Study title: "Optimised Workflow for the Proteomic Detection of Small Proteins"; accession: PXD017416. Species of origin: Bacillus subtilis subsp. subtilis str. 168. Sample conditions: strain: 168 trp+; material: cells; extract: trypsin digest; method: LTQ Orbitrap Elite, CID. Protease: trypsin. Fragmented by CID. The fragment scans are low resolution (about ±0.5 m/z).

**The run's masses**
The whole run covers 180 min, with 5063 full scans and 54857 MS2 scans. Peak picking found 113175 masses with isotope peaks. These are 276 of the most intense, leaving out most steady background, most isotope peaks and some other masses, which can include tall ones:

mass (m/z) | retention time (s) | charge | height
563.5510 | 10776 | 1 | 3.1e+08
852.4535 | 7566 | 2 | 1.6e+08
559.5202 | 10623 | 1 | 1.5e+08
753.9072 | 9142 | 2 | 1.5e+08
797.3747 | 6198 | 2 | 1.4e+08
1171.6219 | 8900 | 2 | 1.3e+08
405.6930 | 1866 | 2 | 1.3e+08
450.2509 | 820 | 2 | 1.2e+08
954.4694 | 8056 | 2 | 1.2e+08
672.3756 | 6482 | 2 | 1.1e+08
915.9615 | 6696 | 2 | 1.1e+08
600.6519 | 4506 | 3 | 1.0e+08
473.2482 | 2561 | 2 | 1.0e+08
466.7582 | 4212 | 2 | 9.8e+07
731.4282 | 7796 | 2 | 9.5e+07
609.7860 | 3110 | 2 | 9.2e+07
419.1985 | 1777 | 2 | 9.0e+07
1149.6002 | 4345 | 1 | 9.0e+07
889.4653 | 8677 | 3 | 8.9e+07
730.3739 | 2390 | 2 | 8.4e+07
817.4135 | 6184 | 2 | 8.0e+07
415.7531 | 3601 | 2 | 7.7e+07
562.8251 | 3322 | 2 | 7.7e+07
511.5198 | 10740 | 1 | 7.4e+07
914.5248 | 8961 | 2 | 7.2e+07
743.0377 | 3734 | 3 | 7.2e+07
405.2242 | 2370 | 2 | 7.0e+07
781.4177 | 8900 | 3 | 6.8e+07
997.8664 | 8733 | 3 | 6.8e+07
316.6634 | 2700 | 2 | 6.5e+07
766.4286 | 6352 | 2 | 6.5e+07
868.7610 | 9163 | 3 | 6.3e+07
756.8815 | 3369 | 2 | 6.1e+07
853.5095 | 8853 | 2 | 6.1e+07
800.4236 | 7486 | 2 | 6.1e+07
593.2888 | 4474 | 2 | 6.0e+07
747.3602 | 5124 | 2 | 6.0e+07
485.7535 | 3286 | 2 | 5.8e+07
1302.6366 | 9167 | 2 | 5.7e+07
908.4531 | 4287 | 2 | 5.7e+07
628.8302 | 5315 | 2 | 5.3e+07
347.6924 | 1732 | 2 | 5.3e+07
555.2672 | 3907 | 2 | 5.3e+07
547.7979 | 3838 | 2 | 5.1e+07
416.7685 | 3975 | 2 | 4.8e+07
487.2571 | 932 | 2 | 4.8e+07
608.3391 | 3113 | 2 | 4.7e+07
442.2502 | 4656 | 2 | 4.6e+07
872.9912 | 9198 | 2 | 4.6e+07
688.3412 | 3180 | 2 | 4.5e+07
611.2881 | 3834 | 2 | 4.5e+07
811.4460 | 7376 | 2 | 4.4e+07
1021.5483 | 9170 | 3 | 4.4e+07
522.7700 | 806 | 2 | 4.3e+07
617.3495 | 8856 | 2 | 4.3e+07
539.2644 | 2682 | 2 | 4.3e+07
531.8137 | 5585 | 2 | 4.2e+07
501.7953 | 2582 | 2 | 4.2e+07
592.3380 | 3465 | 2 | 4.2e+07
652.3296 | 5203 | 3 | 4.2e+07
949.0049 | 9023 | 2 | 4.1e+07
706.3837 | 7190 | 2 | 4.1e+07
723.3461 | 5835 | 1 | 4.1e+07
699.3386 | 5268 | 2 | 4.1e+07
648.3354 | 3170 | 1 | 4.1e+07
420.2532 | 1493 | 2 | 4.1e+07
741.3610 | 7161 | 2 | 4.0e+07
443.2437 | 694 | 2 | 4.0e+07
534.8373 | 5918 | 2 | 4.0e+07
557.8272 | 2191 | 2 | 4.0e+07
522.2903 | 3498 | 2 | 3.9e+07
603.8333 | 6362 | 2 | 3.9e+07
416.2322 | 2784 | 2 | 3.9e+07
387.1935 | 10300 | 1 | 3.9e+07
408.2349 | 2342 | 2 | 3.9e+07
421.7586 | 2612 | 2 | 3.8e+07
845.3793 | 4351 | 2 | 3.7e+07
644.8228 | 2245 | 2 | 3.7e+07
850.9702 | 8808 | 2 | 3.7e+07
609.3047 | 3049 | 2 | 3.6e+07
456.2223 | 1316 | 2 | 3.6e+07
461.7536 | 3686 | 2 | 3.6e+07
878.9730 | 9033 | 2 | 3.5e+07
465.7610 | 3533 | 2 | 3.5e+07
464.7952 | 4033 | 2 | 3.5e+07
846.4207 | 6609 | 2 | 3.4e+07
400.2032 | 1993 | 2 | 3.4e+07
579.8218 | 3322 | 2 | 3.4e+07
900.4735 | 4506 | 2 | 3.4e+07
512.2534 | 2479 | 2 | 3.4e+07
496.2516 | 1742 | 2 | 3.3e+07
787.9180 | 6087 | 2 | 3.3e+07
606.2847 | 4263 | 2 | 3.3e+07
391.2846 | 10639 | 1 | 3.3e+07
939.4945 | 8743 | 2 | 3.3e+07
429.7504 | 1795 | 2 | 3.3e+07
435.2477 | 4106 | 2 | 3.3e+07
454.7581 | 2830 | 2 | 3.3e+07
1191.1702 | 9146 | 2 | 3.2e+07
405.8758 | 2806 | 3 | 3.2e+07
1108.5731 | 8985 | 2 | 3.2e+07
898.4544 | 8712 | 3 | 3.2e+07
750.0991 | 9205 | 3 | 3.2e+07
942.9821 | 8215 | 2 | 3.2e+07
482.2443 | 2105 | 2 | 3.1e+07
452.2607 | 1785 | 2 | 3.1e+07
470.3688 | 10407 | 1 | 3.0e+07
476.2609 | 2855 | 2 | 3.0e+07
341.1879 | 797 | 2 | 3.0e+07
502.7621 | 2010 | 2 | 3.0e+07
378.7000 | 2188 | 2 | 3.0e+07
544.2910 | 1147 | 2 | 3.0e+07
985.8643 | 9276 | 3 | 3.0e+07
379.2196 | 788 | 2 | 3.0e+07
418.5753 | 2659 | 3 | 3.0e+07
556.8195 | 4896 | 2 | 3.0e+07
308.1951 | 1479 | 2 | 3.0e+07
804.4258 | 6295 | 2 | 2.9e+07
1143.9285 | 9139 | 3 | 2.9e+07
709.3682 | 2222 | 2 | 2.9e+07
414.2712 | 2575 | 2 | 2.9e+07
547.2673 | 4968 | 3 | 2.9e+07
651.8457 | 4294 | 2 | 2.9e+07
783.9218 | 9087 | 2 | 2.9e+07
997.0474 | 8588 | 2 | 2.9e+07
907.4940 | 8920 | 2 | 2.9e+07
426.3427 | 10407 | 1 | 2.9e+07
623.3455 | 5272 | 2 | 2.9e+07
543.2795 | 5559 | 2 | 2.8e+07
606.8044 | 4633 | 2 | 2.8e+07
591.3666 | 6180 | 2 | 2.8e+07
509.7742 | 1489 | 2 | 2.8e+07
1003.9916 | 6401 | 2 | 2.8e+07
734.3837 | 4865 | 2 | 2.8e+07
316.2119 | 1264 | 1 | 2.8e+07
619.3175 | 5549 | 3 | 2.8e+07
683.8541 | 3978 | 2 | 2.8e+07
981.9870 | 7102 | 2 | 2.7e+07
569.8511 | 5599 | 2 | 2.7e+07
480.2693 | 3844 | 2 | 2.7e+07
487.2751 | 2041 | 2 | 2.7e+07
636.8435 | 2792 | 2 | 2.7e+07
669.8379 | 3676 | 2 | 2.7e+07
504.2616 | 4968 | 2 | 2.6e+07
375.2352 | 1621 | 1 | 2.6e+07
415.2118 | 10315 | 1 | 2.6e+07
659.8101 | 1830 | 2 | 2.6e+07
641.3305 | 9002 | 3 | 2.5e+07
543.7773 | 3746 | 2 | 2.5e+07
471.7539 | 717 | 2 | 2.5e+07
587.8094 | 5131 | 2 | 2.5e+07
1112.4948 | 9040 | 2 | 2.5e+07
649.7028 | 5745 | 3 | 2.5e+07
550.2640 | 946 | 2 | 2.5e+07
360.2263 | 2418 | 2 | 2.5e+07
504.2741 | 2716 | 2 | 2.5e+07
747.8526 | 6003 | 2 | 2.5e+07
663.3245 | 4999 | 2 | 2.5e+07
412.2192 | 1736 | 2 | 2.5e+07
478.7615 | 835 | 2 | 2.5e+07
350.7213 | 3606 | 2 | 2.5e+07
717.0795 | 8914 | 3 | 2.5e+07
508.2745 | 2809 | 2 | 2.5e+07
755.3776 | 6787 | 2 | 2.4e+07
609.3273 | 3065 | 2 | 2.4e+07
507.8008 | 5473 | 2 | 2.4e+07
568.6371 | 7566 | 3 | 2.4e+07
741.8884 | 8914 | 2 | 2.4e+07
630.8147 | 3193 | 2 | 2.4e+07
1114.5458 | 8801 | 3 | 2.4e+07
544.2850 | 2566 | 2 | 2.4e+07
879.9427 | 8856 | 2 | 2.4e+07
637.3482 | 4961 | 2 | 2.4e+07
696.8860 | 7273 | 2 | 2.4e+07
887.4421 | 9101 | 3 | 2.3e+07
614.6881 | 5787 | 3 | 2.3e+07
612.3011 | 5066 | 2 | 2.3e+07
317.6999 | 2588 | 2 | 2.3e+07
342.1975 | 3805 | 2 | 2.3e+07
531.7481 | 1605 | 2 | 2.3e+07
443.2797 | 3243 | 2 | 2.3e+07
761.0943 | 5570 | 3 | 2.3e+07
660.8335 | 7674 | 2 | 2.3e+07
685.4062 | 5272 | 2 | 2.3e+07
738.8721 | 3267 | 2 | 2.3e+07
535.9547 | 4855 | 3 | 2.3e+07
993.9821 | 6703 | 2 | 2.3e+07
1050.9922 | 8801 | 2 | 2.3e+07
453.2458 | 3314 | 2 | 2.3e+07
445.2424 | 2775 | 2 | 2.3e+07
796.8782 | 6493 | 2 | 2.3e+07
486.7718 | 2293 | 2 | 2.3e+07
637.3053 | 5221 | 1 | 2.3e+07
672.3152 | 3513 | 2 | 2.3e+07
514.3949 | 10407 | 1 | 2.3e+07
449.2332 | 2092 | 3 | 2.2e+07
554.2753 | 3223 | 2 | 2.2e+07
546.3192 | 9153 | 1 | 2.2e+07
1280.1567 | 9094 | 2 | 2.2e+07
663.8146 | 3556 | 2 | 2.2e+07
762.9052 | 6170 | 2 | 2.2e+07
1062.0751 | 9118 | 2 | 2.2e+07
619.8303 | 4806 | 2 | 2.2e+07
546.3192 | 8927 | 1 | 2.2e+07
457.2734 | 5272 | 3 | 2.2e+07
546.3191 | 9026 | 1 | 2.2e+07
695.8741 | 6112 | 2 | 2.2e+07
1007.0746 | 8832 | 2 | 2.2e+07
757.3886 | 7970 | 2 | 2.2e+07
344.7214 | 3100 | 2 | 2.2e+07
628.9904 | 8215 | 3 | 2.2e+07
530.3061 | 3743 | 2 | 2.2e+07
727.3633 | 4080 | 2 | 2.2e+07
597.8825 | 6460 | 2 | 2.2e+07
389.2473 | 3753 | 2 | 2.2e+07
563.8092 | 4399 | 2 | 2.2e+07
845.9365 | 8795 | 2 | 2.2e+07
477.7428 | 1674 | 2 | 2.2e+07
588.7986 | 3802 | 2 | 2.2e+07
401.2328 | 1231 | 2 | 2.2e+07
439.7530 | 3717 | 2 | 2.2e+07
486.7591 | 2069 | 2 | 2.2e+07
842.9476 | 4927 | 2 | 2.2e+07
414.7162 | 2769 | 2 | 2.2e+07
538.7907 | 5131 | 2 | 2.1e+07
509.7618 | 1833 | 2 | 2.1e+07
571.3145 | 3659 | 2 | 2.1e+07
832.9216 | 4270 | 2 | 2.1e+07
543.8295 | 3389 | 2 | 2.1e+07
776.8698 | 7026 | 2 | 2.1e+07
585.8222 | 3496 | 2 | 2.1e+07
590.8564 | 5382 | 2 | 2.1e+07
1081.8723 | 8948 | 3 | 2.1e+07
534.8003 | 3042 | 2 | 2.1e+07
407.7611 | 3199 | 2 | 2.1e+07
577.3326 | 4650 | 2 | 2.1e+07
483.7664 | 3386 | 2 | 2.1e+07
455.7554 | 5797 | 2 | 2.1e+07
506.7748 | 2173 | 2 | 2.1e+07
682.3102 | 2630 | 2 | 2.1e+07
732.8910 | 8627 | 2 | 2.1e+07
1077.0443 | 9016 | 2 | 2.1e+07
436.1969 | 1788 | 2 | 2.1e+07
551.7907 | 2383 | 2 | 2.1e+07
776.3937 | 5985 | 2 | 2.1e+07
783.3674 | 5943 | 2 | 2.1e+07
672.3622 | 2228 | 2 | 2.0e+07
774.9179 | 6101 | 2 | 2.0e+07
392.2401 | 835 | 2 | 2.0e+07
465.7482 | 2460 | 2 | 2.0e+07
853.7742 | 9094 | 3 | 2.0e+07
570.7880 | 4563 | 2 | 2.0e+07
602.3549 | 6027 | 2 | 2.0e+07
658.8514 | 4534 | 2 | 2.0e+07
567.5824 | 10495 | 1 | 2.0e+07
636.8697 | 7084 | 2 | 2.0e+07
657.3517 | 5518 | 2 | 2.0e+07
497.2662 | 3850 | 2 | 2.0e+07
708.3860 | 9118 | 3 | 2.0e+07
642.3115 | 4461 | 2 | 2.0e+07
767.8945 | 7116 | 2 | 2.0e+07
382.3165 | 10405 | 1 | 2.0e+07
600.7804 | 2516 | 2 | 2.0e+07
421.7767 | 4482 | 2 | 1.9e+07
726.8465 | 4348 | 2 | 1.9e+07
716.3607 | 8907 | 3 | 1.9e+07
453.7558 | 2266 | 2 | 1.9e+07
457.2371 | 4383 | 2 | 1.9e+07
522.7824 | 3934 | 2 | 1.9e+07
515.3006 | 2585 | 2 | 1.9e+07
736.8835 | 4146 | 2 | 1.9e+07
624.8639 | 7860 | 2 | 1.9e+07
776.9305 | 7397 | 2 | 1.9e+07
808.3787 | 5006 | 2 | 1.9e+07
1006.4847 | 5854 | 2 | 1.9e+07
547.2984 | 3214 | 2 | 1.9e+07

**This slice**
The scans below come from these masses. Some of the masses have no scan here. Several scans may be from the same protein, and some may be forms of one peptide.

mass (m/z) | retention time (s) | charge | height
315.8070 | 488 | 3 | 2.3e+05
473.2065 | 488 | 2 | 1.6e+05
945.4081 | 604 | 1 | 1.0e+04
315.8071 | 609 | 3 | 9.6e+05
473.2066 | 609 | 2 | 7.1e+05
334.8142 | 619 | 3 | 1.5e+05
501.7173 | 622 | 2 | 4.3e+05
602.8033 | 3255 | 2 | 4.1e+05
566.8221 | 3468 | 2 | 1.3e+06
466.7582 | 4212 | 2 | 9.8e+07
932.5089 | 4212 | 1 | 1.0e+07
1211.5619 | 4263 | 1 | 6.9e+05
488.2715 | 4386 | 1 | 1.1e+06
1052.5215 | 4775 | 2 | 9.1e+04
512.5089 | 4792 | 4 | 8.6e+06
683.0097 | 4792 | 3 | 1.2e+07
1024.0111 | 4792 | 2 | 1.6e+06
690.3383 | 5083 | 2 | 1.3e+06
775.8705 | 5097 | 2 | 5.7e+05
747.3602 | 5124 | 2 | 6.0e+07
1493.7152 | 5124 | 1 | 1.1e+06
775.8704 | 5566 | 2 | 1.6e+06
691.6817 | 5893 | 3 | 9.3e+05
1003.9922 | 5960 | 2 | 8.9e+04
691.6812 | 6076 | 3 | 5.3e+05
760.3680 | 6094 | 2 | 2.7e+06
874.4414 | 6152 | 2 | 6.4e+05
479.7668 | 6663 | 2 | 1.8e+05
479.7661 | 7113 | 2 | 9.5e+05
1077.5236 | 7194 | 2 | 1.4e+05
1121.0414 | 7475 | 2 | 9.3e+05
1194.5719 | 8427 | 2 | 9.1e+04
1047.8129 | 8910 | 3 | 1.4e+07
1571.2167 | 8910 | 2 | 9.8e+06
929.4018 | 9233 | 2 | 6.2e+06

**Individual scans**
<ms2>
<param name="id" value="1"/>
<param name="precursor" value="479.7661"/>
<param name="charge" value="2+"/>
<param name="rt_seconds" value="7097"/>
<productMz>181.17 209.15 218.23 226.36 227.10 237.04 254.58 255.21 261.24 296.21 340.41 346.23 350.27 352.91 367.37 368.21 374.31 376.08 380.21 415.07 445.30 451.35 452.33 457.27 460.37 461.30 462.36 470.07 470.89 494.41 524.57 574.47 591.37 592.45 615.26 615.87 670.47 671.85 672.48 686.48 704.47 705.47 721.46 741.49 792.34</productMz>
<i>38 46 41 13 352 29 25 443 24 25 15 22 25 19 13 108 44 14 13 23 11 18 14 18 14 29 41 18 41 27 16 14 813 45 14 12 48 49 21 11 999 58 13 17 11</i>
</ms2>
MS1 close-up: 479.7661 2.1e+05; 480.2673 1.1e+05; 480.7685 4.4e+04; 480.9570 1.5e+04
First choice: (+26)-EVLPFEAK
Match confidence: likely
Competing matches: nothing close
Source protein: Alkyl hydroperoxide reductase C (ahpC, P80239), if the peptide is right
Explained peaks:
mz,ion
704.47,y6
591.37,y5
255.21,b2
227.10,a2
368.21,b3
705.47,y6 iso1
592.45,y5 iso1
470.89,parent-H2O^2
218.23,y2
494.41,y4
296.21,y5^2
350.27,b3-H2O

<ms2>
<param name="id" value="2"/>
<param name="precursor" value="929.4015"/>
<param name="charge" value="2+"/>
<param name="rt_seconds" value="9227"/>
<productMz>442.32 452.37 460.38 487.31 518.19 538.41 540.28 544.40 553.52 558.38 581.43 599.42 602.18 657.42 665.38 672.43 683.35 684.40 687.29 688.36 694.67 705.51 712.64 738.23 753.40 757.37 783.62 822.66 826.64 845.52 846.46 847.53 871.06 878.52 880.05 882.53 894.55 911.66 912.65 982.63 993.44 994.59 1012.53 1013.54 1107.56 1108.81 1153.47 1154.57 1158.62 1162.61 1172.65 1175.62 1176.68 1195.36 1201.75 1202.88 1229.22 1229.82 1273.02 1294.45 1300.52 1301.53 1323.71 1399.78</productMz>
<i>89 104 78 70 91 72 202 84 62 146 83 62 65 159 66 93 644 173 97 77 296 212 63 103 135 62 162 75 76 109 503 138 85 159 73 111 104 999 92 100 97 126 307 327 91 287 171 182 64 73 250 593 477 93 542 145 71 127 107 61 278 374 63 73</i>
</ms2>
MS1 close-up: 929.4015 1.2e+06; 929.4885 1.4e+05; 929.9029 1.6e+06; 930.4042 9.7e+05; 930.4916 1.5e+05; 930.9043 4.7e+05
First choice: GQWSVFC(cam)FYPADFSF
Match confidence: near certain
Competing matches: nothing close
Source protein: Alkyl hydroperoxide reductase C (ahpC, P80239)
Explained peaks:
mz,ion
683.35,y6
1175.62,b9
846.46,y7
1176.68,b9 iso1
1012.53,b8
1300.52,y10
705.51,b6
540.28,b5-H2O
684.40,y6 iso1
1153.47,y9
558.38,b5
847.53,y7 iso1
994.59,b8-H2O
993.44,y8
442.32,b4-NH3
1399.78,y11
665.38,y6-H2O
1158.62,b9-NH3

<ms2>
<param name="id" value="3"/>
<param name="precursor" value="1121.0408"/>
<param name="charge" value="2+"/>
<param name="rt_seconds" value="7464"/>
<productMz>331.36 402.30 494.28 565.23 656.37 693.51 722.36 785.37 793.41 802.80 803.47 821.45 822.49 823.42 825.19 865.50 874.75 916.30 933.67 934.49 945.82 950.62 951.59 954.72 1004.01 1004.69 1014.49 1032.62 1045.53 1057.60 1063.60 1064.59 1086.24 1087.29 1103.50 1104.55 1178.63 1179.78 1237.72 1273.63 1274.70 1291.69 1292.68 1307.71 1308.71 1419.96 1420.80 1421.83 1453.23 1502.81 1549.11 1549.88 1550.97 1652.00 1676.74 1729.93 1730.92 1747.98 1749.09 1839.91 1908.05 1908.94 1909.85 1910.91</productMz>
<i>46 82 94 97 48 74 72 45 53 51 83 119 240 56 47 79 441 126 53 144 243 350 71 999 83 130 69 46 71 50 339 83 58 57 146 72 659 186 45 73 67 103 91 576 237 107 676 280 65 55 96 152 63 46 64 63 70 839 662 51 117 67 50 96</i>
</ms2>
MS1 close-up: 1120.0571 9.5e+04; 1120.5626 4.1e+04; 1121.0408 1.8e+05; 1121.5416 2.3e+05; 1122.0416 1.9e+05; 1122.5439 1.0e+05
First choice: SFVC(cam)PTELEDLQEQYAALK
Match confidence: near certain
Competing matches: nothing close
Source protein: Alkyl hydroperoxide reductase C (ahpC, P80239)
Explained peaks:
mz,ion
954.72,y16^2
1747.98,y15
1420.80,y12
1749.09,y15 iso1
1178.63,y10 or b10
1307.71,y11
874.75,y15^2
950.62,y8
1063.60,y9 or b9
1421.83,y12 iso1
945.82,y16-H2O^2
822.49,y7
1308.71,y11 iso1
1549.88,y13
934.49,b8
821.45,b7
1908.05,y16
1291.69,b11
565.23,y5
1910.91,b16
494.28,b4
1292.68,b11 iso1
803.47,b7-H2O
1004.01,y17^2
402.30,y4
865.50,y15-H2O^2
693.51,y6
1273.63,b11-H2O
951.59,y8 iso1
1045.53,b9-H2O
1908.94,y16 iso1
1676.74,b14
1729.93,y15-H2O
1550.97,y13 iso1
823.42,y7 iso1
793.41,a7
933.67,y8-NH3
1839.91,b15
331.36,y3

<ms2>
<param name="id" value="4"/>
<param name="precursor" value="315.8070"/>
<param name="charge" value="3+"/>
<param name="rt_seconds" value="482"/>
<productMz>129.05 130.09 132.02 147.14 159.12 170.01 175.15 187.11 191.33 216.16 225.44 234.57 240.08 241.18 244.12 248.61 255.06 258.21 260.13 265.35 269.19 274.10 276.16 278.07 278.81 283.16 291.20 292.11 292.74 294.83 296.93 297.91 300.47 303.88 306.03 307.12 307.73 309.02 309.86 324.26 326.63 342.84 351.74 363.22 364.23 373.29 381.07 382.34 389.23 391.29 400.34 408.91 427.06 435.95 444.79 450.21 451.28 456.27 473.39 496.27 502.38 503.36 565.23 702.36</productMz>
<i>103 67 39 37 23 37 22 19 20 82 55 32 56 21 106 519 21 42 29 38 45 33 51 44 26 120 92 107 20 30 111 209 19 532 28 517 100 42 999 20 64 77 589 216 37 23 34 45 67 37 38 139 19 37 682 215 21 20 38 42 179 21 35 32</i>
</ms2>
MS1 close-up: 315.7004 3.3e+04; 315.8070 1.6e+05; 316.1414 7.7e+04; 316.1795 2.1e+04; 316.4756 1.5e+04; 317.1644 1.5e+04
First choice: GWHDSSEK
Match confidence: near certain
Competing matches: nothing close
Source protein: Alkyl hydroperoxide reductase C (ahpC, P80239)
Explained peaks:
mz,ion
309.86,parent-H2O^3
444.79,y7^2
351.74,y6^2
248.61,b4^2
363.22,y3
450.21,y4
283.16,y5^2 or b5-H2O^2
296.93,y7^3
292.11,b5^2
244.12,b2
129.05,y1-H2O
216.16,a2
276.16,y2
496.27,b4
147.14,y1
364.23,y3 iso1
381.07,b3
702.36,y6
159.12,immonium W
451.28,y4 iso1

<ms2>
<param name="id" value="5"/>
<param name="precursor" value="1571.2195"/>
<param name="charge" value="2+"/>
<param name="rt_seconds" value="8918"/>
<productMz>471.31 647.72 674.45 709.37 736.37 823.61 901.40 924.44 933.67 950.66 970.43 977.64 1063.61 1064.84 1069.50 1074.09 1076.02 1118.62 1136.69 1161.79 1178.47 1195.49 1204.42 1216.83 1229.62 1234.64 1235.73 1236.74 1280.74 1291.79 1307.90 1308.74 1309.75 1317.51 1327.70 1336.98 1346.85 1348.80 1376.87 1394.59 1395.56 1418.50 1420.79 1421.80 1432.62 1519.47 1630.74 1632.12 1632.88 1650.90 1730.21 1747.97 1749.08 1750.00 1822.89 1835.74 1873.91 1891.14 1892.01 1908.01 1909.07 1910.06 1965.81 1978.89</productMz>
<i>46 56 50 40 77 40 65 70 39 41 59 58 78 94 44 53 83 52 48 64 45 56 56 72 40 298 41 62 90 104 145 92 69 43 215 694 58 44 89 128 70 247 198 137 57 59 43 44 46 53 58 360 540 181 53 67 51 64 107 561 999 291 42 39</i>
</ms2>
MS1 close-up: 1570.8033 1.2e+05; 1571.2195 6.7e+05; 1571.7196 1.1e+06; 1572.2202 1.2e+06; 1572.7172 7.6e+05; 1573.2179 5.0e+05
Relative to scan 3, this peptide measures about 900.36 Da heavier. Recurring here: scan 3's y8, y11, y12, y15 and y16. Moved by the same mass: scan 3's b4 to 1394.59 (b11 here).
First choice: C(cam)FYPADFSFVC(cam)PTELEDLQEQYAALK
Match confidence: very likely
Competing matches: nothing close
Source protein: Alkyl hydroperoxide reductase C (ahpC, P80239)
Explained peaks:
mz,ion
1908.01,y16
1747.97,y15
1234.64,b10
1420.79,y12
1307.90,y11
1421.80,y12 iso1
1394.59,b11
1308.74,y11 iso1
1063.61,y9
736.37,b6-H2O
1395.56,b11 iso1
901.40,b7
1161.79,y10-NH3
970.43,b8-H2O
1650.90,y14
471.31,b3
950.66,y8
1235.73,b10 iso1
933.67,y8-NH3

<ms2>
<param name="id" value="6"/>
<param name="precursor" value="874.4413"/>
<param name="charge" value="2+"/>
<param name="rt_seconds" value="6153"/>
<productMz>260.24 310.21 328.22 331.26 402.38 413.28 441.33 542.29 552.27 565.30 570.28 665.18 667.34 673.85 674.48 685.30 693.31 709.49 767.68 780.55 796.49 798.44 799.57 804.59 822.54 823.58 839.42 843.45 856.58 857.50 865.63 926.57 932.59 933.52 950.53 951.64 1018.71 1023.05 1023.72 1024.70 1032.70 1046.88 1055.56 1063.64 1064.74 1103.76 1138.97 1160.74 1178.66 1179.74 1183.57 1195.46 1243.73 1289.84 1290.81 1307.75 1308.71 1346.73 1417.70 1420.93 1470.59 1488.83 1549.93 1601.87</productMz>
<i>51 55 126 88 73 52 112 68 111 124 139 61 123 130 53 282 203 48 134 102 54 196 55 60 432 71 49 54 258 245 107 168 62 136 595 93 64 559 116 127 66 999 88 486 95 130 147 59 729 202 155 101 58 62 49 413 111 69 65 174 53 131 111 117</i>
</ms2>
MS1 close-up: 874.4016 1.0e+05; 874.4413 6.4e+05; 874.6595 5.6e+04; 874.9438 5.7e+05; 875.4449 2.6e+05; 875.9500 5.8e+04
Against scan 3, the neutral mass is about 493.20 Da lighter. Shared peaks include that scan's y4, y5, y6, y7, y8, y11, y12 and y13. Moved by the same mass: scan 3's b7 to 328.22 (b3 here), b8 to 441.33 (b4 here), b11 to 798.44 (b7 here), b14 to 1183.57 (b10 here), b15 to 1346.73 (b11 here).
First choice: PTELEDLQEQYAALK
Match confidence: near certain
Competing matches: nothing close
Source protein: Alkyl hydroperoxide reductase C (ahpC, P80239)
Explained peaks:
mz,ion
1178.66,y10
950.53,y8
1063.64,y9
822.54,y7
1307.75,y11
685.30,b6
693.31,y6
1179.74,y10 iso1
798.44,b7
1420.93,y12
926.57,b8
1183.57,b10
570.28,b5
933.52,y8-NH3
1488.83,b13
328.22,b3
565.30,y5
667.34,b6-H2O
1601.87,b14
441.33,b4
1308.71,y11 iso1
1549.93,y13
552.27,b5-H2O
865.63,parent-H2O^2
1064.74,y9 iso1
951.64,y8 iso1
331.26,y3
1055.56,b9
402.38,y4
823.58,y7 iso1
1346.73,b11
542.29,a5
1417.70,b12
932.59,y8-H2O
804.59,y7-H2O
1160.74,y10-H2O
799.57,b7 iso1
310.21,b3-H2O
1470.59,b13-H2O
413.28,a4
260.24,y2

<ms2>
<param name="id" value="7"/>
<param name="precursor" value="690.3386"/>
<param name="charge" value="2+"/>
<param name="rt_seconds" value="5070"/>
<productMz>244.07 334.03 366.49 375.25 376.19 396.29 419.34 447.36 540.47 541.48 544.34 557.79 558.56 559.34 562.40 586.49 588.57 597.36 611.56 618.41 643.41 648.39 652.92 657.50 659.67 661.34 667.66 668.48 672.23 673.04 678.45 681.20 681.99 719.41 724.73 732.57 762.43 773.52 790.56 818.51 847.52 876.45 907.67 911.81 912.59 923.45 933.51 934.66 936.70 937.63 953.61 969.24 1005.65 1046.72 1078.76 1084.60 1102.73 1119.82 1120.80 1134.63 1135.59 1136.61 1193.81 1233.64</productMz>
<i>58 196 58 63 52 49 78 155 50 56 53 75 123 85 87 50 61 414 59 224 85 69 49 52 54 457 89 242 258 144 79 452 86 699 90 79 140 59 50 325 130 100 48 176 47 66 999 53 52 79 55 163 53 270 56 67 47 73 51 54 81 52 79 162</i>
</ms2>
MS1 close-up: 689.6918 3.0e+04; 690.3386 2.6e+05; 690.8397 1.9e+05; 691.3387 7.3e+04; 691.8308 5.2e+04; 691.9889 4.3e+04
First choice: GEFIDVTNEDLK
Match confidence: near certain
Competing matches: nothing close
Source protein: Alkyl hydroperoxide reductase C (ahpC, P80239)
Explained peaks:
mz,ion
933.51,y8
719.41,y6
661.34,b6
681.20,parent-H2O^2
597.36,y10^2
818.51,y7
1046.72,y9
618.41,y5
1233.64,b11
447.36,b4
762.43,b7
876.45,b8
562.40,b5
643.41,b6-H2O
1193.81,y10
419.34,a4
375.25,y3
934.66,y8 iso1
1005.65,b9
544.34,b5-H2O

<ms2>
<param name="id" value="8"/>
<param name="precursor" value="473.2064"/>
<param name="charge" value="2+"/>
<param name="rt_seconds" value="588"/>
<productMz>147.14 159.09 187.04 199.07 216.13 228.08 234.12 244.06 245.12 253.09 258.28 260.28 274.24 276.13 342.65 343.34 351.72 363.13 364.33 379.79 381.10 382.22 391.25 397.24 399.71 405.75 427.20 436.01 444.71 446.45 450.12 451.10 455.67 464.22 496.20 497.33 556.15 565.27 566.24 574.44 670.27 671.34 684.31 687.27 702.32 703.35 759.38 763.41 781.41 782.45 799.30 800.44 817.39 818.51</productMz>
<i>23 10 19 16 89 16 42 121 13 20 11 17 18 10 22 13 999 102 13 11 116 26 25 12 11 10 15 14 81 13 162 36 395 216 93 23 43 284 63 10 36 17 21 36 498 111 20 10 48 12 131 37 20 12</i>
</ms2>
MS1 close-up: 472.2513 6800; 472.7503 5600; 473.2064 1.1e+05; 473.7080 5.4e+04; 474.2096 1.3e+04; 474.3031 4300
Same neutral mass as scan 4, in a different charge state, but 2 min later. The peaks in common include that scan's b2, b3, b4, y1, y4, y6, y6^2 and y7^2.
First choice: GWHDSSEK
Match confidence: near certain
Competing matches: nothing close
Source protein: Alkyl hydroperoxide reductase C (ahpC, P80239)
Explained peaks:
mz,ion
351.72,y6^2
702.32,y6
565.27,y5
464.22,parent-H2O^2
450.12,y4
799.30,b7
244.06,b2
381.10,b3
703.35,y6 iso1
363.13,b3-H2O or y3
496.20,b4
216.13,a2
444.71,y7^2
781.41,b7-H2O
800.44,b7 iso1
451.10,y4 iso1
670.27,b6
382.22,b3 iso1
147.14,y1
497.33,b4 iso1
342.65,y6-H2O^2
684.31,y6-H2O
671.34,b6 iso1
782.45,b7-H2O iso1

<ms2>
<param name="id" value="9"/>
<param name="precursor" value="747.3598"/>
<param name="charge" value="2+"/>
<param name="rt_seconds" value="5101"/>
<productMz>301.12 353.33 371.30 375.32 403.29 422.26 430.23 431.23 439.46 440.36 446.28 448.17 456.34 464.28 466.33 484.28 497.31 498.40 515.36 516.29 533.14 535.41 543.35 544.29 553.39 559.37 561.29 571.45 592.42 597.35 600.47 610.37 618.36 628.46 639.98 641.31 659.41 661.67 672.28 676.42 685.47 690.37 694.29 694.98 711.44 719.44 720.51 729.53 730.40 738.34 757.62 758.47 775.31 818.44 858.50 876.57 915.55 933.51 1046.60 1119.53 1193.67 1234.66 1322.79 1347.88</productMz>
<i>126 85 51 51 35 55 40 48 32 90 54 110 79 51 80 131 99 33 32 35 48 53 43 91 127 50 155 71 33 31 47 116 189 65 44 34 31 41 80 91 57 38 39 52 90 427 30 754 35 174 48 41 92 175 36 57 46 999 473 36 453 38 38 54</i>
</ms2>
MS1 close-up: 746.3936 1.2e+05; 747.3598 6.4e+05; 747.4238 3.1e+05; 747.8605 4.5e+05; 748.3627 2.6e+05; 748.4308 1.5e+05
Compared with scan 7, this peptide measures about 114.04 Da heavier. The peaks in common include scan 7's y3, y5, y6, y7, y8, y9, y10 and y10^2. Shifted by that mass: scan 7's b4 to 561.29 (b5 here), b5 to 676.42 (b6 here), b6 to 775.31 (b7 here), b7 to 876.57 (b8 here), b9 to 1119.53 (b10 here).
First choice: NGEFIDVTNEDLK
Match confidence: near certain
Competing matches: nothing close
Source protein: Alkyl hydroperoxide reductase C (ahpC, P80239)
Explained peaks:
mz,ion
933.51,y8
1046.60,y9
1193.67,y10
719.44,y6
618.36,y5
818.44,y7
738.34,parent-H2O^2
561.29,b5
301.12,b3
448.17,b4
775.31,b7
676.42,b6
544.29,b5-NH3
876.57,b8
375.32,y3
431.23,b4-NH3
915.55,y8-H2O
543.35,b5-H2O
430.23,b4-H2O
690.37,y12^2
1322.79,y11
1234.66,b11
1119.53,b10
858.50,b8-H2O
597.35,y10^2
659.41,b6-NH3
720.51,y6 iso1

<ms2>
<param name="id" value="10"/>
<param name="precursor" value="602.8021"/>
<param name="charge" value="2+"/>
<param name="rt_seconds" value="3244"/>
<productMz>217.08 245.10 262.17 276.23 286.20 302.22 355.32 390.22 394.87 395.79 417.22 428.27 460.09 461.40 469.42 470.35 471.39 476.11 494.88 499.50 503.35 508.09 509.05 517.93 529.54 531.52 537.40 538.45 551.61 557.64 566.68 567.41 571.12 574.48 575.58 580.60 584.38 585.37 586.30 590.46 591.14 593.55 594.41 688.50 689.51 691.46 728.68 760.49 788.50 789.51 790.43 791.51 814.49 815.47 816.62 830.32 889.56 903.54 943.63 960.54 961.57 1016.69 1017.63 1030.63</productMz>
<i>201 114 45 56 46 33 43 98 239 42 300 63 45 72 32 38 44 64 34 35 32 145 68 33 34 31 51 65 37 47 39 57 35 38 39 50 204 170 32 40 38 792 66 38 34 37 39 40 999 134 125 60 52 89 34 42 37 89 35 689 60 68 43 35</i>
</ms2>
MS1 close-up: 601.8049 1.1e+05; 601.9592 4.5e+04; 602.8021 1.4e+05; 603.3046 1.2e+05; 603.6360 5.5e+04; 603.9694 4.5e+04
First choice: MIGDPSQTISR
Match confidence: near certain
Competing matches: nothing close
Source protein: Alkyl hydroperoxide reductase C (ahpC, P80239)
Explained peaks:
mz,ion
788.50,y7
593.55,parent-H2O^2
960.54,y9
417.22,b4
394.87,y7^2
217.08,a2
789.51,y7 iso1
245.10,b2
903.54,y8
961.57,y9 iso1
262.17,y2
830.32,b8
691.46,y6
1030.63,b10
302.22,b3

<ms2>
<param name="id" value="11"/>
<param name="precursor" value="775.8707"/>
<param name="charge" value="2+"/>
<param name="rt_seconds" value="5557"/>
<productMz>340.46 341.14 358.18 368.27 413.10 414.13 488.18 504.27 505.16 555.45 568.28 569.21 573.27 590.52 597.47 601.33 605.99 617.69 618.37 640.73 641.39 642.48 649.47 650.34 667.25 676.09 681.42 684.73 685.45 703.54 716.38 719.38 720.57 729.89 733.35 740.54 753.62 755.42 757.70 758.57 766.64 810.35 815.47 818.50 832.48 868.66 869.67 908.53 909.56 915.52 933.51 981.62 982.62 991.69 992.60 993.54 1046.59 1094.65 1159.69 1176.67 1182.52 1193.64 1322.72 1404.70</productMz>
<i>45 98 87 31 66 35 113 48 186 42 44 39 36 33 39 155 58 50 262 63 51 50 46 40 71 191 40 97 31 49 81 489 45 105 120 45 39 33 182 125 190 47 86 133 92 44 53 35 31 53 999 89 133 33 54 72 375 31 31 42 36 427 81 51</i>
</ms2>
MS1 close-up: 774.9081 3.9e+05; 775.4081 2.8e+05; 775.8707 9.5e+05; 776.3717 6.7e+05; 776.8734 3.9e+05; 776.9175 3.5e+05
Relative to scan 9, this peptide measures about 57.02 Da heavier. Shared peaks include that scan's y6, y7, y8, y9, y10, y10^2 and y11. Shifted by that mass: that scan's b3 to 358.18, b4 to 505.16, b6 to 733.35, b7 to 832.48.
First choice: (cam)-NGEFIDVTNEDLK
Match confidence: toss-up
Competing matches: nothing close
Source protein: Alkyl hydroperoxide reductase C (ahpC, P80239), if the peptide is right
Explained peaks:
mz,ion
933.51,y8
719.38,y6
1193.64,y10
1046.59,y9
618.37,y5 or b5
505.16,b4
601.33,b5-NH3 or y5-NH3
818.50,y7
733.35,b6
488.18,b4-NH3
341.14,b3-NH3
832.48,b7
358.18,b3
815.47,b7-NH3
1322.72,y11
716.38,b6-NH3
1404.70,b12
504.27,y4
720.57,y6 iso1
597.47,y10^2
1159.69,b10-NH3

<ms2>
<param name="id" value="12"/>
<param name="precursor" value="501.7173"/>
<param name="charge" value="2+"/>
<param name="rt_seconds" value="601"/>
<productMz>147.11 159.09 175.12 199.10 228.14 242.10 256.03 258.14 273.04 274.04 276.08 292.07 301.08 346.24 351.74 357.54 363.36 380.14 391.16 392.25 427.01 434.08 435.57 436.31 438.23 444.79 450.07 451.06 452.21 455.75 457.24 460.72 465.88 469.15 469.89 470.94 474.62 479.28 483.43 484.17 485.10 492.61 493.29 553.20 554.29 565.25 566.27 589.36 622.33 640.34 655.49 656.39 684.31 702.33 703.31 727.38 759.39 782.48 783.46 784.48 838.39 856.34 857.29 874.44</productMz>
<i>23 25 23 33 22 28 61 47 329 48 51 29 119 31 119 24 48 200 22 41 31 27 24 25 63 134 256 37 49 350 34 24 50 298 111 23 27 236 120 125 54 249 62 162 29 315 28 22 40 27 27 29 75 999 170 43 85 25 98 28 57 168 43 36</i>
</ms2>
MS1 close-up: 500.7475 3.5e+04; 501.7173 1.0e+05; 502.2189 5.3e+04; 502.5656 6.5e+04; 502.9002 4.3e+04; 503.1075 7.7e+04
Compared with scan 4, the neutral mass is about 57.02 Da heavier. The peaks in common include scan 4's y1, y2, y4, y6, y6^2 and y7^2. Shifted by that mass: scan 4's b2 to 301.08, b3 to 438.23, b4 to 553.20.
First choice: (cam)-GWHDSSEK
Match confidence: very likely
Competing matches: nothing close
Source protein: Alkyl hydroperoxide reductase C (ahpC, P80239)
Explained peaks:
mz,ion
702.33,y6
273.04,a2
565.25,y5
450.07,y4
492.61,parent-H2O^2
703.31,y6 iso1
856.34,b7
553.20,b4
444.79,y7^2
301.08,b2
351.74,y6^2
684.31,y6-H2O
438.23,b3
838.39,b7-H2O
276.08,y2
258.14,y2-H2O
727.38,b6
857.29,b7 iso1
622.33,b5-H2O
451.06,y4 iso1
346.24,y3-NH3
554.29,b4 iso1
566.27,y5 iso1
640.34,b5
159.09,immonium W
147.11,y1

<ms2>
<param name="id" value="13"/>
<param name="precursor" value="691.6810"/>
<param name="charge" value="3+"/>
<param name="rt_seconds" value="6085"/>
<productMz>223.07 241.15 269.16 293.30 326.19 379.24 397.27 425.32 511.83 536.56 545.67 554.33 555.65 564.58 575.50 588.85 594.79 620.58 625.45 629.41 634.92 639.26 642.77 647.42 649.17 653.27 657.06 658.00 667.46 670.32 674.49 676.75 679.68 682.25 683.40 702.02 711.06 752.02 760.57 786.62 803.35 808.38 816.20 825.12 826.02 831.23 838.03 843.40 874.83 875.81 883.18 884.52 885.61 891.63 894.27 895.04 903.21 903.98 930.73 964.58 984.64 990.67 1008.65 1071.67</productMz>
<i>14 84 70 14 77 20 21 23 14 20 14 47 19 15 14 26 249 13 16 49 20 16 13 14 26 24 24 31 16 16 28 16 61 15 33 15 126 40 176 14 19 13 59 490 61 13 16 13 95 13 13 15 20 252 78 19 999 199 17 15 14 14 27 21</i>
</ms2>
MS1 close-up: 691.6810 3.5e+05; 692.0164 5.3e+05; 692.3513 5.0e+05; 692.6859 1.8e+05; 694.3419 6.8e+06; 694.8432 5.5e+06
First choice: (+26)-ELGVEVYSVSTDTHFVHK
Match confidence: very likely
Competing matches: nothing close
Source protein: Alkyl hydroperoxide reductase C (ahpC, P80239)
Explained peaks:
mz,ion
903.21,y16^2
825.12,y14^2
760.57,y13^2
711.06,y12^2
874.83,y15^2
241.15,a2
326.19,b3
269.16,b2
629.41,y11^2
554.33,b5
425.32,b4
397.27,a4

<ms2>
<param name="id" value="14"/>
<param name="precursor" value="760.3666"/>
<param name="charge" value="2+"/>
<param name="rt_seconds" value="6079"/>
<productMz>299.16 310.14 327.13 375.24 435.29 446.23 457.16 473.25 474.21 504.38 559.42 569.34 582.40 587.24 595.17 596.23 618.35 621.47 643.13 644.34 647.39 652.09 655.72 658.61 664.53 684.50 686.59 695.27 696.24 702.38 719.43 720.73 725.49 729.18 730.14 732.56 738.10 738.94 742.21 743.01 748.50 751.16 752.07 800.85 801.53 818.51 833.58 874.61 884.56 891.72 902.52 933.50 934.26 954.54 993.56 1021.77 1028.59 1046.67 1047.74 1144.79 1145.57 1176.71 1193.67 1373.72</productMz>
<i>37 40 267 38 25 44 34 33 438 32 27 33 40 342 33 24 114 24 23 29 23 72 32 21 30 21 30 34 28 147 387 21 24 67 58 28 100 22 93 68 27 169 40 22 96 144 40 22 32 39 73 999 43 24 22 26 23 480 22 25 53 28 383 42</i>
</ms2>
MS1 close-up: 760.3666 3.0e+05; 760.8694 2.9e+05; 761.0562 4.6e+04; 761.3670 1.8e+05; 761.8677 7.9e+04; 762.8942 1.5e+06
Relative to scan 9, this peptide measures about 26.01 Da heavier. The peaks in common include that scan's y3, y5, y6, y7, y8, y9 and y10. Shifted by that mass: scan 9's b3 to 327.13, b4 to 474.21, b5 to 587.24, b6 to 702.38, b7 to 801.53.
First choice: (+26)-NGEFIDVTNEDLK
Match confidence: very likely
Competing matches: nothing close
Source protein: Alkyl hydroperoxide reductase C (ahpC, P80239)
Explained peaks:
mz,ion
933.50,y8
1046.67,y9
474.21,b4
719.43,y6
1193.67,y10
587.24,b5
327.13,b3
751.16,parent-H2O^2
702.38,b6
818.51,y7
618.35,y5
801.53,b7
902.52,b8
1145.57,b10
446.23,a4
1373.72,b12
310.14,b3-NH3
375.24,y3
299.16,a3
457.16,b4-NH3
569.34,b5-H2O
884.56,b8-H2O
504.38,y4
1176.71,y10-NH3
559.42,a5
1028.59,y9-H2O
1047.74,y9 iso1

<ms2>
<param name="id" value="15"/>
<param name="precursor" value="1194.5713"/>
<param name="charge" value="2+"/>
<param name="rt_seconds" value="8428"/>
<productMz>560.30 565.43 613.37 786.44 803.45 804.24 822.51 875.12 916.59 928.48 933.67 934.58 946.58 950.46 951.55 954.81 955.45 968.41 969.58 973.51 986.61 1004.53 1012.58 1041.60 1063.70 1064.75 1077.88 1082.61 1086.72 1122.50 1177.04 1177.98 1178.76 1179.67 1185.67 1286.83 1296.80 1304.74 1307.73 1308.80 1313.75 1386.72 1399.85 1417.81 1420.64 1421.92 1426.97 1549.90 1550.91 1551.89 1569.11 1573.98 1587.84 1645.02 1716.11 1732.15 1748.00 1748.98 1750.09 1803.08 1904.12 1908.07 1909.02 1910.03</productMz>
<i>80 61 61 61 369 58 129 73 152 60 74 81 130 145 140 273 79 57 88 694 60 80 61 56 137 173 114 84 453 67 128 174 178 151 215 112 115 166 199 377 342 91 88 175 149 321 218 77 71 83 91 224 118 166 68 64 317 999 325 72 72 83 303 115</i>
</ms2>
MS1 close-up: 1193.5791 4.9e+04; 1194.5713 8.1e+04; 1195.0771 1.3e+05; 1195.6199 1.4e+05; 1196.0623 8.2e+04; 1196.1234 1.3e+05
Against scan 3, the neutral mass is about 147.06 Da heavier. Shared peaks include that scan's y5, y7, y11, y15, y16 and y16^2. Shifted by that mass, divided by the ion's charge: scan 3's b7 to 968.41 (b8 here), y17^2 to 1077.88 (y18^2 here).
First choice: FSFVC(cam)PTELEDLQEQYAALK
Match confidence: near certain
Competing matches: nothing close
Source protein: Alkyl hydroperoxide reductase C (ahpC, P80239)
Explained peaks:
mz,ion
1748.00,y15
954.81,y16^2
1185.67,parent-H2O^2
1307.73,y11
1178.76,y10
1179.67,y10 iso1
1420.64,b12-H2O or y12
950.46,y8 or b8-H2O
1063.70,y9
822.51,y7
1077.88,y18^2
1908.07,y16
933.67,y8-NH3
613.37,a5
565.43,y5
968.41,b8

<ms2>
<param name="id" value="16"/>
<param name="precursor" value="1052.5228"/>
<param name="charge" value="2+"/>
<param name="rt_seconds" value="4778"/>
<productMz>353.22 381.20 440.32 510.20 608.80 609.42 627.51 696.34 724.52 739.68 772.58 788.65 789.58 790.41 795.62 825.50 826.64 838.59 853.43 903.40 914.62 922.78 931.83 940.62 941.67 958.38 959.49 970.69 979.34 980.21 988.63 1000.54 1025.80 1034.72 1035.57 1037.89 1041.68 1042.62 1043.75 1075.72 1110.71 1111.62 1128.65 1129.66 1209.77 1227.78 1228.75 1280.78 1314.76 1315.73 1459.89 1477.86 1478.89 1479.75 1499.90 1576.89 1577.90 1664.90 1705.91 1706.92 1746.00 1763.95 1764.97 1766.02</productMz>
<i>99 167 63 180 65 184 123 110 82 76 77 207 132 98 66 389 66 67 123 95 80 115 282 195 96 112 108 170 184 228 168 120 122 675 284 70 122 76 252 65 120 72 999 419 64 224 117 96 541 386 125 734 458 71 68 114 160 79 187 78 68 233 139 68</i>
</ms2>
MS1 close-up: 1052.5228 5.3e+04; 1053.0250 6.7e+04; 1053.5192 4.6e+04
First choice: ELGVEVYSVSTDTHFVH(cam)K
Match confidence: likely
Competing matches: nothing close
Source protein: Alkyl hydroperoxide reductase C (ahpC, P80239), if the peptide is right
Explained peaks:
mz,ion
1128.65,y9
1477.86,y12
1314.76,y11
1478.89,y12 iso1
1129.66,y9 iso1
825.50,y6
1315.73,y11 iso1
931.83,y16^2
1043.75,parent-H2O^2
1763.95,b16
1227.78,y10
940.62,y7
1705.91,y14
609.42,b6-H2O
381.20,b4-H2O
1764.97,b16 iso1
1459.89,y12-H2O
853.43,y14^2
627.51,b6
1041.68,y8
1110.71,y9-H2O
1228.75,y10 iso1
922.78,y16-H2O^2
1576.89,y13
941.67,y7 iso1
903.40,y15^2
724.52,y5
1664.90,b15
1706.92,y14 iso1
772.58,b7-H2O
1042.62,y8 iso1
739.68,y12^2
1746.00,b16-H2O
1499.90,b14-H2O
826.64,y6 iso1
1209.77,y10-H2O
440.32,y3

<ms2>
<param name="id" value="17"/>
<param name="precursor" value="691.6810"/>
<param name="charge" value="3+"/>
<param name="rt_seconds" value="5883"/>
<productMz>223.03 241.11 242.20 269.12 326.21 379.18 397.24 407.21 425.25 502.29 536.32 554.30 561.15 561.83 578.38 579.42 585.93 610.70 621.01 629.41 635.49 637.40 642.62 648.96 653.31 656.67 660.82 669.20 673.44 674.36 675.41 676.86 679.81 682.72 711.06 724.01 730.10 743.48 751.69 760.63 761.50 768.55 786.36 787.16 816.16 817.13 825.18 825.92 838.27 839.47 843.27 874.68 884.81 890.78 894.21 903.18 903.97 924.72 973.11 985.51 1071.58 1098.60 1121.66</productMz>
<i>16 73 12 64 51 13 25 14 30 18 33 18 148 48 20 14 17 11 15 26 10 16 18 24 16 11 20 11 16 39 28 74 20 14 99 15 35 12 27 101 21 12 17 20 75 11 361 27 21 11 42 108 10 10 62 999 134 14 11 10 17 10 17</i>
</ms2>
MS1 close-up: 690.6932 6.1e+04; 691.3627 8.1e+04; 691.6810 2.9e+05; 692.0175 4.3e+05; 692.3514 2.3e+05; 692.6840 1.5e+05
The same precursor as scan 13, but 3 min earlier. The peaks in common include scan 13's b3, b4, y11^2, y12^2, y13^2, y14^2, y15^2 and y16^2.
First choice: (+26)-ELGVEVYSVSTDTHFVHK
Match confidence: very likely
Competing matches: nothing close
Source protein: Alkyl hydroperoxide reductase C (ahpC, P80239)
Explained peaks:
mz,ion
903.18,y16^2
825.18,y14^2
874.68,y15^2
760.63,y13^2
711.06,y12^2
241.11,a2
269.12,b2
326.21,b3
425.25,b4
629.41,y11^2
397.24,a4

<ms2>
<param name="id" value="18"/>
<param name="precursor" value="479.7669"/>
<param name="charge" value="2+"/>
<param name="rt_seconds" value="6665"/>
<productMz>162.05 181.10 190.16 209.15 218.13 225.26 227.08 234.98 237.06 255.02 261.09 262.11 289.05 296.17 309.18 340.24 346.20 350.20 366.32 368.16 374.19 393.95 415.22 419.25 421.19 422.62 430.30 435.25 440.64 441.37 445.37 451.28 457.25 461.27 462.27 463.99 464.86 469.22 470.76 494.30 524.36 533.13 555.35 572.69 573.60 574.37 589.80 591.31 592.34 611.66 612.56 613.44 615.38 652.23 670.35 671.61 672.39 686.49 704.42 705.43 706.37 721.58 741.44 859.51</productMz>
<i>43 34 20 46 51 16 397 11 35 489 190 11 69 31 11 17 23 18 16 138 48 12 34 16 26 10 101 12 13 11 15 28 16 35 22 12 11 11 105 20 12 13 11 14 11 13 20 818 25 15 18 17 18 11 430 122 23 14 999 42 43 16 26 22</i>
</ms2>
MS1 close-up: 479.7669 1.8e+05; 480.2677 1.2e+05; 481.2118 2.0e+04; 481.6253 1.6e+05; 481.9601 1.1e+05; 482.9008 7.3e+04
First choice: (+26)-EVLPFEAK
Match confidence: likely
Competing matches: nothing close
Source protein: Alkyl hydroperoxide reductase C (ahpC, P80239), if the peptide is right
Explained peaks:
mz,ion
704.42,y6
591.31,y5
255.02,b2
227.08,a2
368.16,b3
470.76,parent-H2O^2
218.13,y2
705.43,y6 iso1
237.06,b2-H2O
296.17,y5^2
741.44,b6
592.34,y5 iso1

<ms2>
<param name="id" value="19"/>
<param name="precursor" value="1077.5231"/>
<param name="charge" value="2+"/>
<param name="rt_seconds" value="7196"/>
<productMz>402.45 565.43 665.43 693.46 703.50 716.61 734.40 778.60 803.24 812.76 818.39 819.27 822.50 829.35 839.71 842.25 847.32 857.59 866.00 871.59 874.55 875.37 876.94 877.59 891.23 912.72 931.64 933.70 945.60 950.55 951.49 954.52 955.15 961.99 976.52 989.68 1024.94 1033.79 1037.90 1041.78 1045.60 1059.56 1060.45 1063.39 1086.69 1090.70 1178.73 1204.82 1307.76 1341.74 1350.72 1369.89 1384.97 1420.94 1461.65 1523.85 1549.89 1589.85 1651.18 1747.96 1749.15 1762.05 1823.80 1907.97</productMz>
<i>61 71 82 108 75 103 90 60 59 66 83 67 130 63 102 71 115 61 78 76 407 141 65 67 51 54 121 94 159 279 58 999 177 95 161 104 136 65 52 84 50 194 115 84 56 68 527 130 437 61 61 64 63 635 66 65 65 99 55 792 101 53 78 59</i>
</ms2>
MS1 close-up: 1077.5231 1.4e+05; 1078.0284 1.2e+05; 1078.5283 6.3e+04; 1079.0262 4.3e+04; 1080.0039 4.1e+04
Compared with scan 3, the neutral mass is about 87.04 Da lighter. The peaks in common include that scan's y8, y11, y12, y13, y15, y15^2, y16 and y16^2. Shifted by that mass: scan 3's b7 to 734.40 (b6 here), b8 to 847.32 (b7 here), b11 to 1204.82 (b10 here), b14 to 1589.85 (b13 here), b16 to 1823.80 (b15 here).
First choice: FVC(cam)PTELEDLQEQYAALK
Match confidence: near certain
Competing matches: nothing close
Source protein: Alkyl hydroperoxide reductase C (ahpC, P80239)
Explained peaks:
mz,ion
954.52,y16^2
1747.96,y15
1420.94,y12
1178.73,y10
1307.76,y11
874.55,y15^2
950.55,y8
976.52,b8
945.60,y16-H2O^2
822.50,y7
1204.82,b10
847.32,b7
693.46,y6
1749.15,y15 iso1
1589.85,b13
734.40,b6
1823.80,b15
565.43,y5
1461.65,b12
1549.89,y13
829.35,b7-H2O
402.45,y4
1907.97,y16
951.49,y8 iso1
1045.60,y9-H2O

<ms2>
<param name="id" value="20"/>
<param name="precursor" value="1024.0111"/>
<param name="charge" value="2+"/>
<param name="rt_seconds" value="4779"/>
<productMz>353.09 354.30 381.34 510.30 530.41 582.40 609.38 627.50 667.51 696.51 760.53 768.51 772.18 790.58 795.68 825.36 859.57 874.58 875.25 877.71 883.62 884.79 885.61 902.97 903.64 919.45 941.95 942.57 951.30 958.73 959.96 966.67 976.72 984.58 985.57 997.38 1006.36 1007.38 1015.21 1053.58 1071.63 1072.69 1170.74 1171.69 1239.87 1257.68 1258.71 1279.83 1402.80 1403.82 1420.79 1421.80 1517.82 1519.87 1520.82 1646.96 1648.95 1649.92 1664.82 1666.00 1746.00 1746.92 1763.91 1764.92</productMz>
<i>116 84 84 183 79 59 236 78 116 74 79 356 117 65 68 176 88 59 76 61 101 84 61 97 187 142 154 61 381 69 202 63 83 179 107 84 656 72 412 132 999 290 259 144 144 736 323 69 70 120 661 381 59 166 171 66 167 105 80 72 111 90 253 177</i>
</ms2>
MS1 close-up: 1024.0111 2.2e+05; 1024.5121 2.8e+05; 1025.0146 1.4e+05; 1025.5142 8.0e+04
Relative to scan 13, the neutral mass is about 26.01 Da lighter. Shared peaks include that scan's y13^2, y15^2 and y16^2.
First choice: ELGVEVYSVSTDTHFVHK
Match confidence: near certain
Competing matches: nothing close
Source protein: Alkyl hydroperoxide reductase C (ahpC, P80239)
Explained peaks:
mz,ion
1071.63,y9
1257.68,y11
1420.79,y12
1015.21,parent-H2O^2
951.30,b17^2
1421.80,y12 iso1
768.51,y6
1258.71,y11 iso1
1072.69,y9 iso1
1170.74,y10
1763.91,b16
609.38,b6-H2O
510.30,b5-H2O
984.58,y8
1764.92,b16 iso1
1520.82,y13 iso1
1648.95,y14
1519.87,y13
1171.69,y10 iso1
1053.58,y9-H2O
1403.82,y12-NH3
667.51,y5
1746.00,b16-H2O
985.57,y8 iso1
1649.92,y14 iso1
883.62,y7
902.97,y16^2
1746.92,b16-H2O iso1
859.57,b8-H2O
381.34,b4-H2O
976.72,b9
1664.82,b15
760.53,y13^2
530.41,y4
627.50,b6
1666.00,b15 iso1
1402.80,y12-H2O
958.73,b9-H2O
1279.83,b12
1646.96,b15-H2O
790.58,b7
966.67,y8-H2O
877.71,b8
874.58,y15^2
1517.82,b14

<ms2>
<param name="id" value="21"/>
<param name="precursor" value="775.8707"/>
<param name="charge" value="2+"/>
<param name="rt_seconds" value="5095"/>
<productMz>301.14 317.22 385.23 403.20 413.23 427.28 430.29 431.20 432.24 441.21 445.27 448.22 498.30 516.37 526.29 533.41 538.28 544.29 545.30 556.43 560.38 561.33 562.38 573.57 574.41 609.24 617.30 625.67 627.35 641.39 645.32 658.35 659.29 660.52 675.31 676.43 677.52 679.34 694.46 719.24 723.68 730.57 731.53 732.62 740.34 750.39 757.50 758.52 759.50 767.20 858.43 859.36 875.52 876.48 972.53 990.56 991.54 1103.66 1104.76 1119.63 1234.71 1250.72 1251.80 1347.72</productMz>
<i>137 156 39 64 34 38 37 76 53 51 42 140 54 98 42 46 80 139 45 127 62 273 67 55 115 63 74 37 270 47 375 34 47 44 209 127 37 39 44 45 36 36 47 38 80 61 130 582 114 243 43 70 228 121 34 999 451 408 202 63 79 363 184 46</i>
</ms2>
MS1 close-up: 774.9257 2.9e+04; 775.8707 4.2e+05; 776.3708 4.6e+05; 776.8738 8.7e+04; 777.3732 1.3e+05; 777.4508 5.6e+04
First choice: unidentified

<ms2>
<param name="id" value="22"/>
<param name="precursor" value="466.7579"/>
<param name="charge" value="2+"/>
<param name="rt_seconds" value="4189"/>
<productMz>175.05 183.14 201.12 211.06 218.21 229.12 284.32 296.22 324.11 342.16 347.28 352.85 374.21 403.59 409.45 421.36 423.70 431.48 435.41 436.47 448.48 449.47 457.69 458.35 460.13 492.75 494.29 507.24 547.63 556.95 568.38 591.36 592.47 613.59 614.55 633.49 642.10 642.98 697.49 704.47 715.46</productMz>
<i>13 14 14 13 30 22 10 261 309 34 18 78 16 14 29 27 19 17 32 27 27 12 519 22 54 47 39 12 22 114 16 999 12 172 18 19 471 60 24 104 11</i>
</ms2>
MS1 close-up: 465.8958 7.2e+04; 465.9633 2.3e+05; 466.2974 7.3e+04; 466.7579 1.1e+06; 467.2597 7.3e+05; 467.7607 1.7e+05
First choice: EVLPFEAK
Match confidence: near certain
Competing matches: nothing close
Source protein: Alkyl hydroperoxide reductase C (ahpC, P80239)
Explained peaks:
mz,ion
591.36,y5
457.69,parent-H2O^2
324.11,b3-H2O
296.22,y5^2
704.47,y6
352.85,y6^2
494.29,y4
342.16,b3
218.21,y2
421.36,b4-H2O
697.49,b6-H2O
229.12,b2
592.47,y5 iso1

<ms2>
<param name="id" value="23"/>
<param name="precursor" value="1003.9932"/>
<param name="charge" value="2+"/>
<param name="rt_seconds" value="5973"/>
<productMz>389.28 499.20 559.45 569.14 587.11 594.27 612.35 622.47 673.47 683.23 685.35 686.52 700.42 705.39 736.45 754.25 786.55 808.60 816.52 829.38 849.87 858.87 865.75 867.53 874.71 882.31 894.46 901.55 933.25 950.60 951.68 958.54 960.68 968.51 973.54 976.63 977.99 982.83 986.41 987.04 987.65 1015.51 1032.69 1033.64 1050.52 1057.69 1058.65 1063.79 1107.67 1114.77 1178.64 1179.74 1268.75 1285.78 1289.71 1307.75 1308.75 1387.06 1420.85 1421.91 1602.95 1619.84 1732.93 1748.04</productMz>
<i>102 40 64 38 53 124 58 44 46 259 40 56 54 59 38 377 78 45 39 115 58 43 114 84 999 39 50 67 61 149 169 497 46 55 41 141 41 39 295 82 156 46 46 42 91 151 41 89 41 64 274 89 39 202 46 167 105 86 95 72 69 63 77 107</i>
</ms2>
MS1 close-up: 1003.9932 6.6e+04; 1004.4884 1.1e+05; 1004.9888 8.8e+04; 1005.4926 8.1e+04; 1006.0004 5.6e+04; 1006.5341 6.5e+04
Relative to scan 19, this peptide measures about 147.06 Da lighter. Shared peaks include that scan's y8, y10, y11, y12 and y15^2. Moved by the same mass: scan 19's b7 to 700.42 (b6 here), b8 to 829.38 (b7 here), b10 to 1057.69 (b9 here).
First choice: VC(cam)PTELEDLQEQYAALK
Match confidence: very likely
Competing matches: nothing close
Source protein: Alkyl hydroperoxide reductase C (ahpC, P80239)
Explained peaks:
mz,ion
874.71,y15^2
1178.64,y10
1307.75,y11
1057.69,b9
950.60,y8
829.38,b7
865.75,y15-H2O^2
1748.04,y15 or b15
1308.75,y11 iso1
1420.85,y12
1063.79,y9
1179.74,y10 iso1
1421.91,y12 iso1
559.45,a5
700.42,b6
1289.71,y11-H2O
1058.65,b9 iso1

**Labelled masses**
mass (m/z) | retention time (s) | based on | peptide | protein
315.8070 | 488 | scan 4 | GWHDSSEK | ahpC
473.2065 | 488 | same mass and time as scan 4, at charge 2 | GWHDSSEK | ahpC
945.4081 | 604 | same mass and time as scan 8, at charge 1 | GWHDSSEK | ahpC
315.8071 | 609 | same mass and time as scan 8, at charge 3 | GWHDSSEK | ahpC
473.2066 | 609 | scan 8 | GWHDSSEK | ahpC
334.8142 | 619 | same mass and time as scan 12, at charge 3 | (cam)-GWHDSSEK | ahpC
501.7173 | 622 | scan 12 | (cam)-GWHDSSEK | ahpC
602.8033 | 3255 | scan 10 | MIGDPSQTISR | ahpC
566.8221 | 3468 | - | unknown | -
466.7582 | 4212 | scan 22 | EVLPFEAK | ahpC
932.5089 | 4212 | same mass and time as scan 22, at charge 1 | EVLPFEAK | ahpC
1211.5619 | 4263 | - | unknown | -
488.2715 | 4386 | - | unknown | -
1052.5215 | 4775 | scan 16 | ELGVEVYSVSTDTHFVH(cam)K (uncertain) | ahpC, if the peptide is right
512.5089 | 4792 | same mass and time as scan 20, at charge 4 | ELGVEVYSVSTDTHFVHK | ahpC
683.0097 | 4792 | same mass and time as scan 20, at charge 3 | ELGVEVYSVSTDTHFVHK | ahpC
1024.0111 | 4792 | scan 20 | ELGVEVYSVSTDTHFVHK | ahpC
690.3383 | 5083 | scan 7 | GEFIDVTNEDLK | ahpC
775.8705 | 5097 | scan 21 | unknown | -
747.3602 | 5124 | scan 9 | NGEFIDVTNEDLK | ahpC
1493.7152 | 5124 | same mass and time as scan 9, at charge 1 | NGEFIDVTNEDLK | ahpC
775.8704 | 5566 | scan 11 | (cam)-NGEFIDVTNEDLK (uncertain) | ahpC, if the peptide is right
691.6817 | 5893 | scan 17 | (+26)-ELGVEVYSVSTDTHFVHK | ahpC
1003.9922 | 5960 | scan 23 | VC(cam)PTELEDLQEQYAALK | ahpC
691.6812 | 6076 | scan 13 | (+26)-ELGVEVYSVSTDTHFVHK | ahpC
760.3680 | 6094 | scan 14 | (+26)-NGEFIDVTNEDLK | ahpC
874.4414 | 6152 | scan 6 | PTELEDLQEQYAALK | ahpC
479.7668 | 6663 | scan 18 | (+26)-EVLPFEAK (uncertain) | ahpC, if the peptide is right
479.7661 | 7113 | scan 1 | (+26)-EVLPFEAK (uncertain) | ahpC, if the peptide is right
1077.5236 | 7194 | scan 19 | FVC(cam)PTELEDLQEQYAALK | ahpC
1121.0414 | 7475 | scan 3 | SFVC(cam)PTELEDLQEQYAALK | ahpC
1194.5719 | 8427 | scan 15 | FSFVC(cam)PTELEDLQEQYAALK | ahpC
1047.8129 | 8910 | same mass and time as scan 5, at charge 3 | C(cam)FYPADFSFVC(cam)PTELEDLQEQYAALK | ahpC
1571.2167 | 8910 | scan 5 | C(cam)FYPADFSFVC(cam)PTELEDLQEQYAALK | ahpC
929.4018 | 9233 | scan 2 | GQWSVFC(cam)FYPADFSF | ahpC

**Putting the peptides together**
- Scans 2, 3, 4, 5, 6, 7, 8, 9, 10, 12, 13, 14, 15, 17, 19, 20, 22 and 23: 13 peptides of Alkyl hydroperoxide reductase C (ahpC, P80239). These scans cover residues 7-14, 18-88 and 96-106 of its 187 residues. Scans 1, 11, 16 and 18 may belong here too.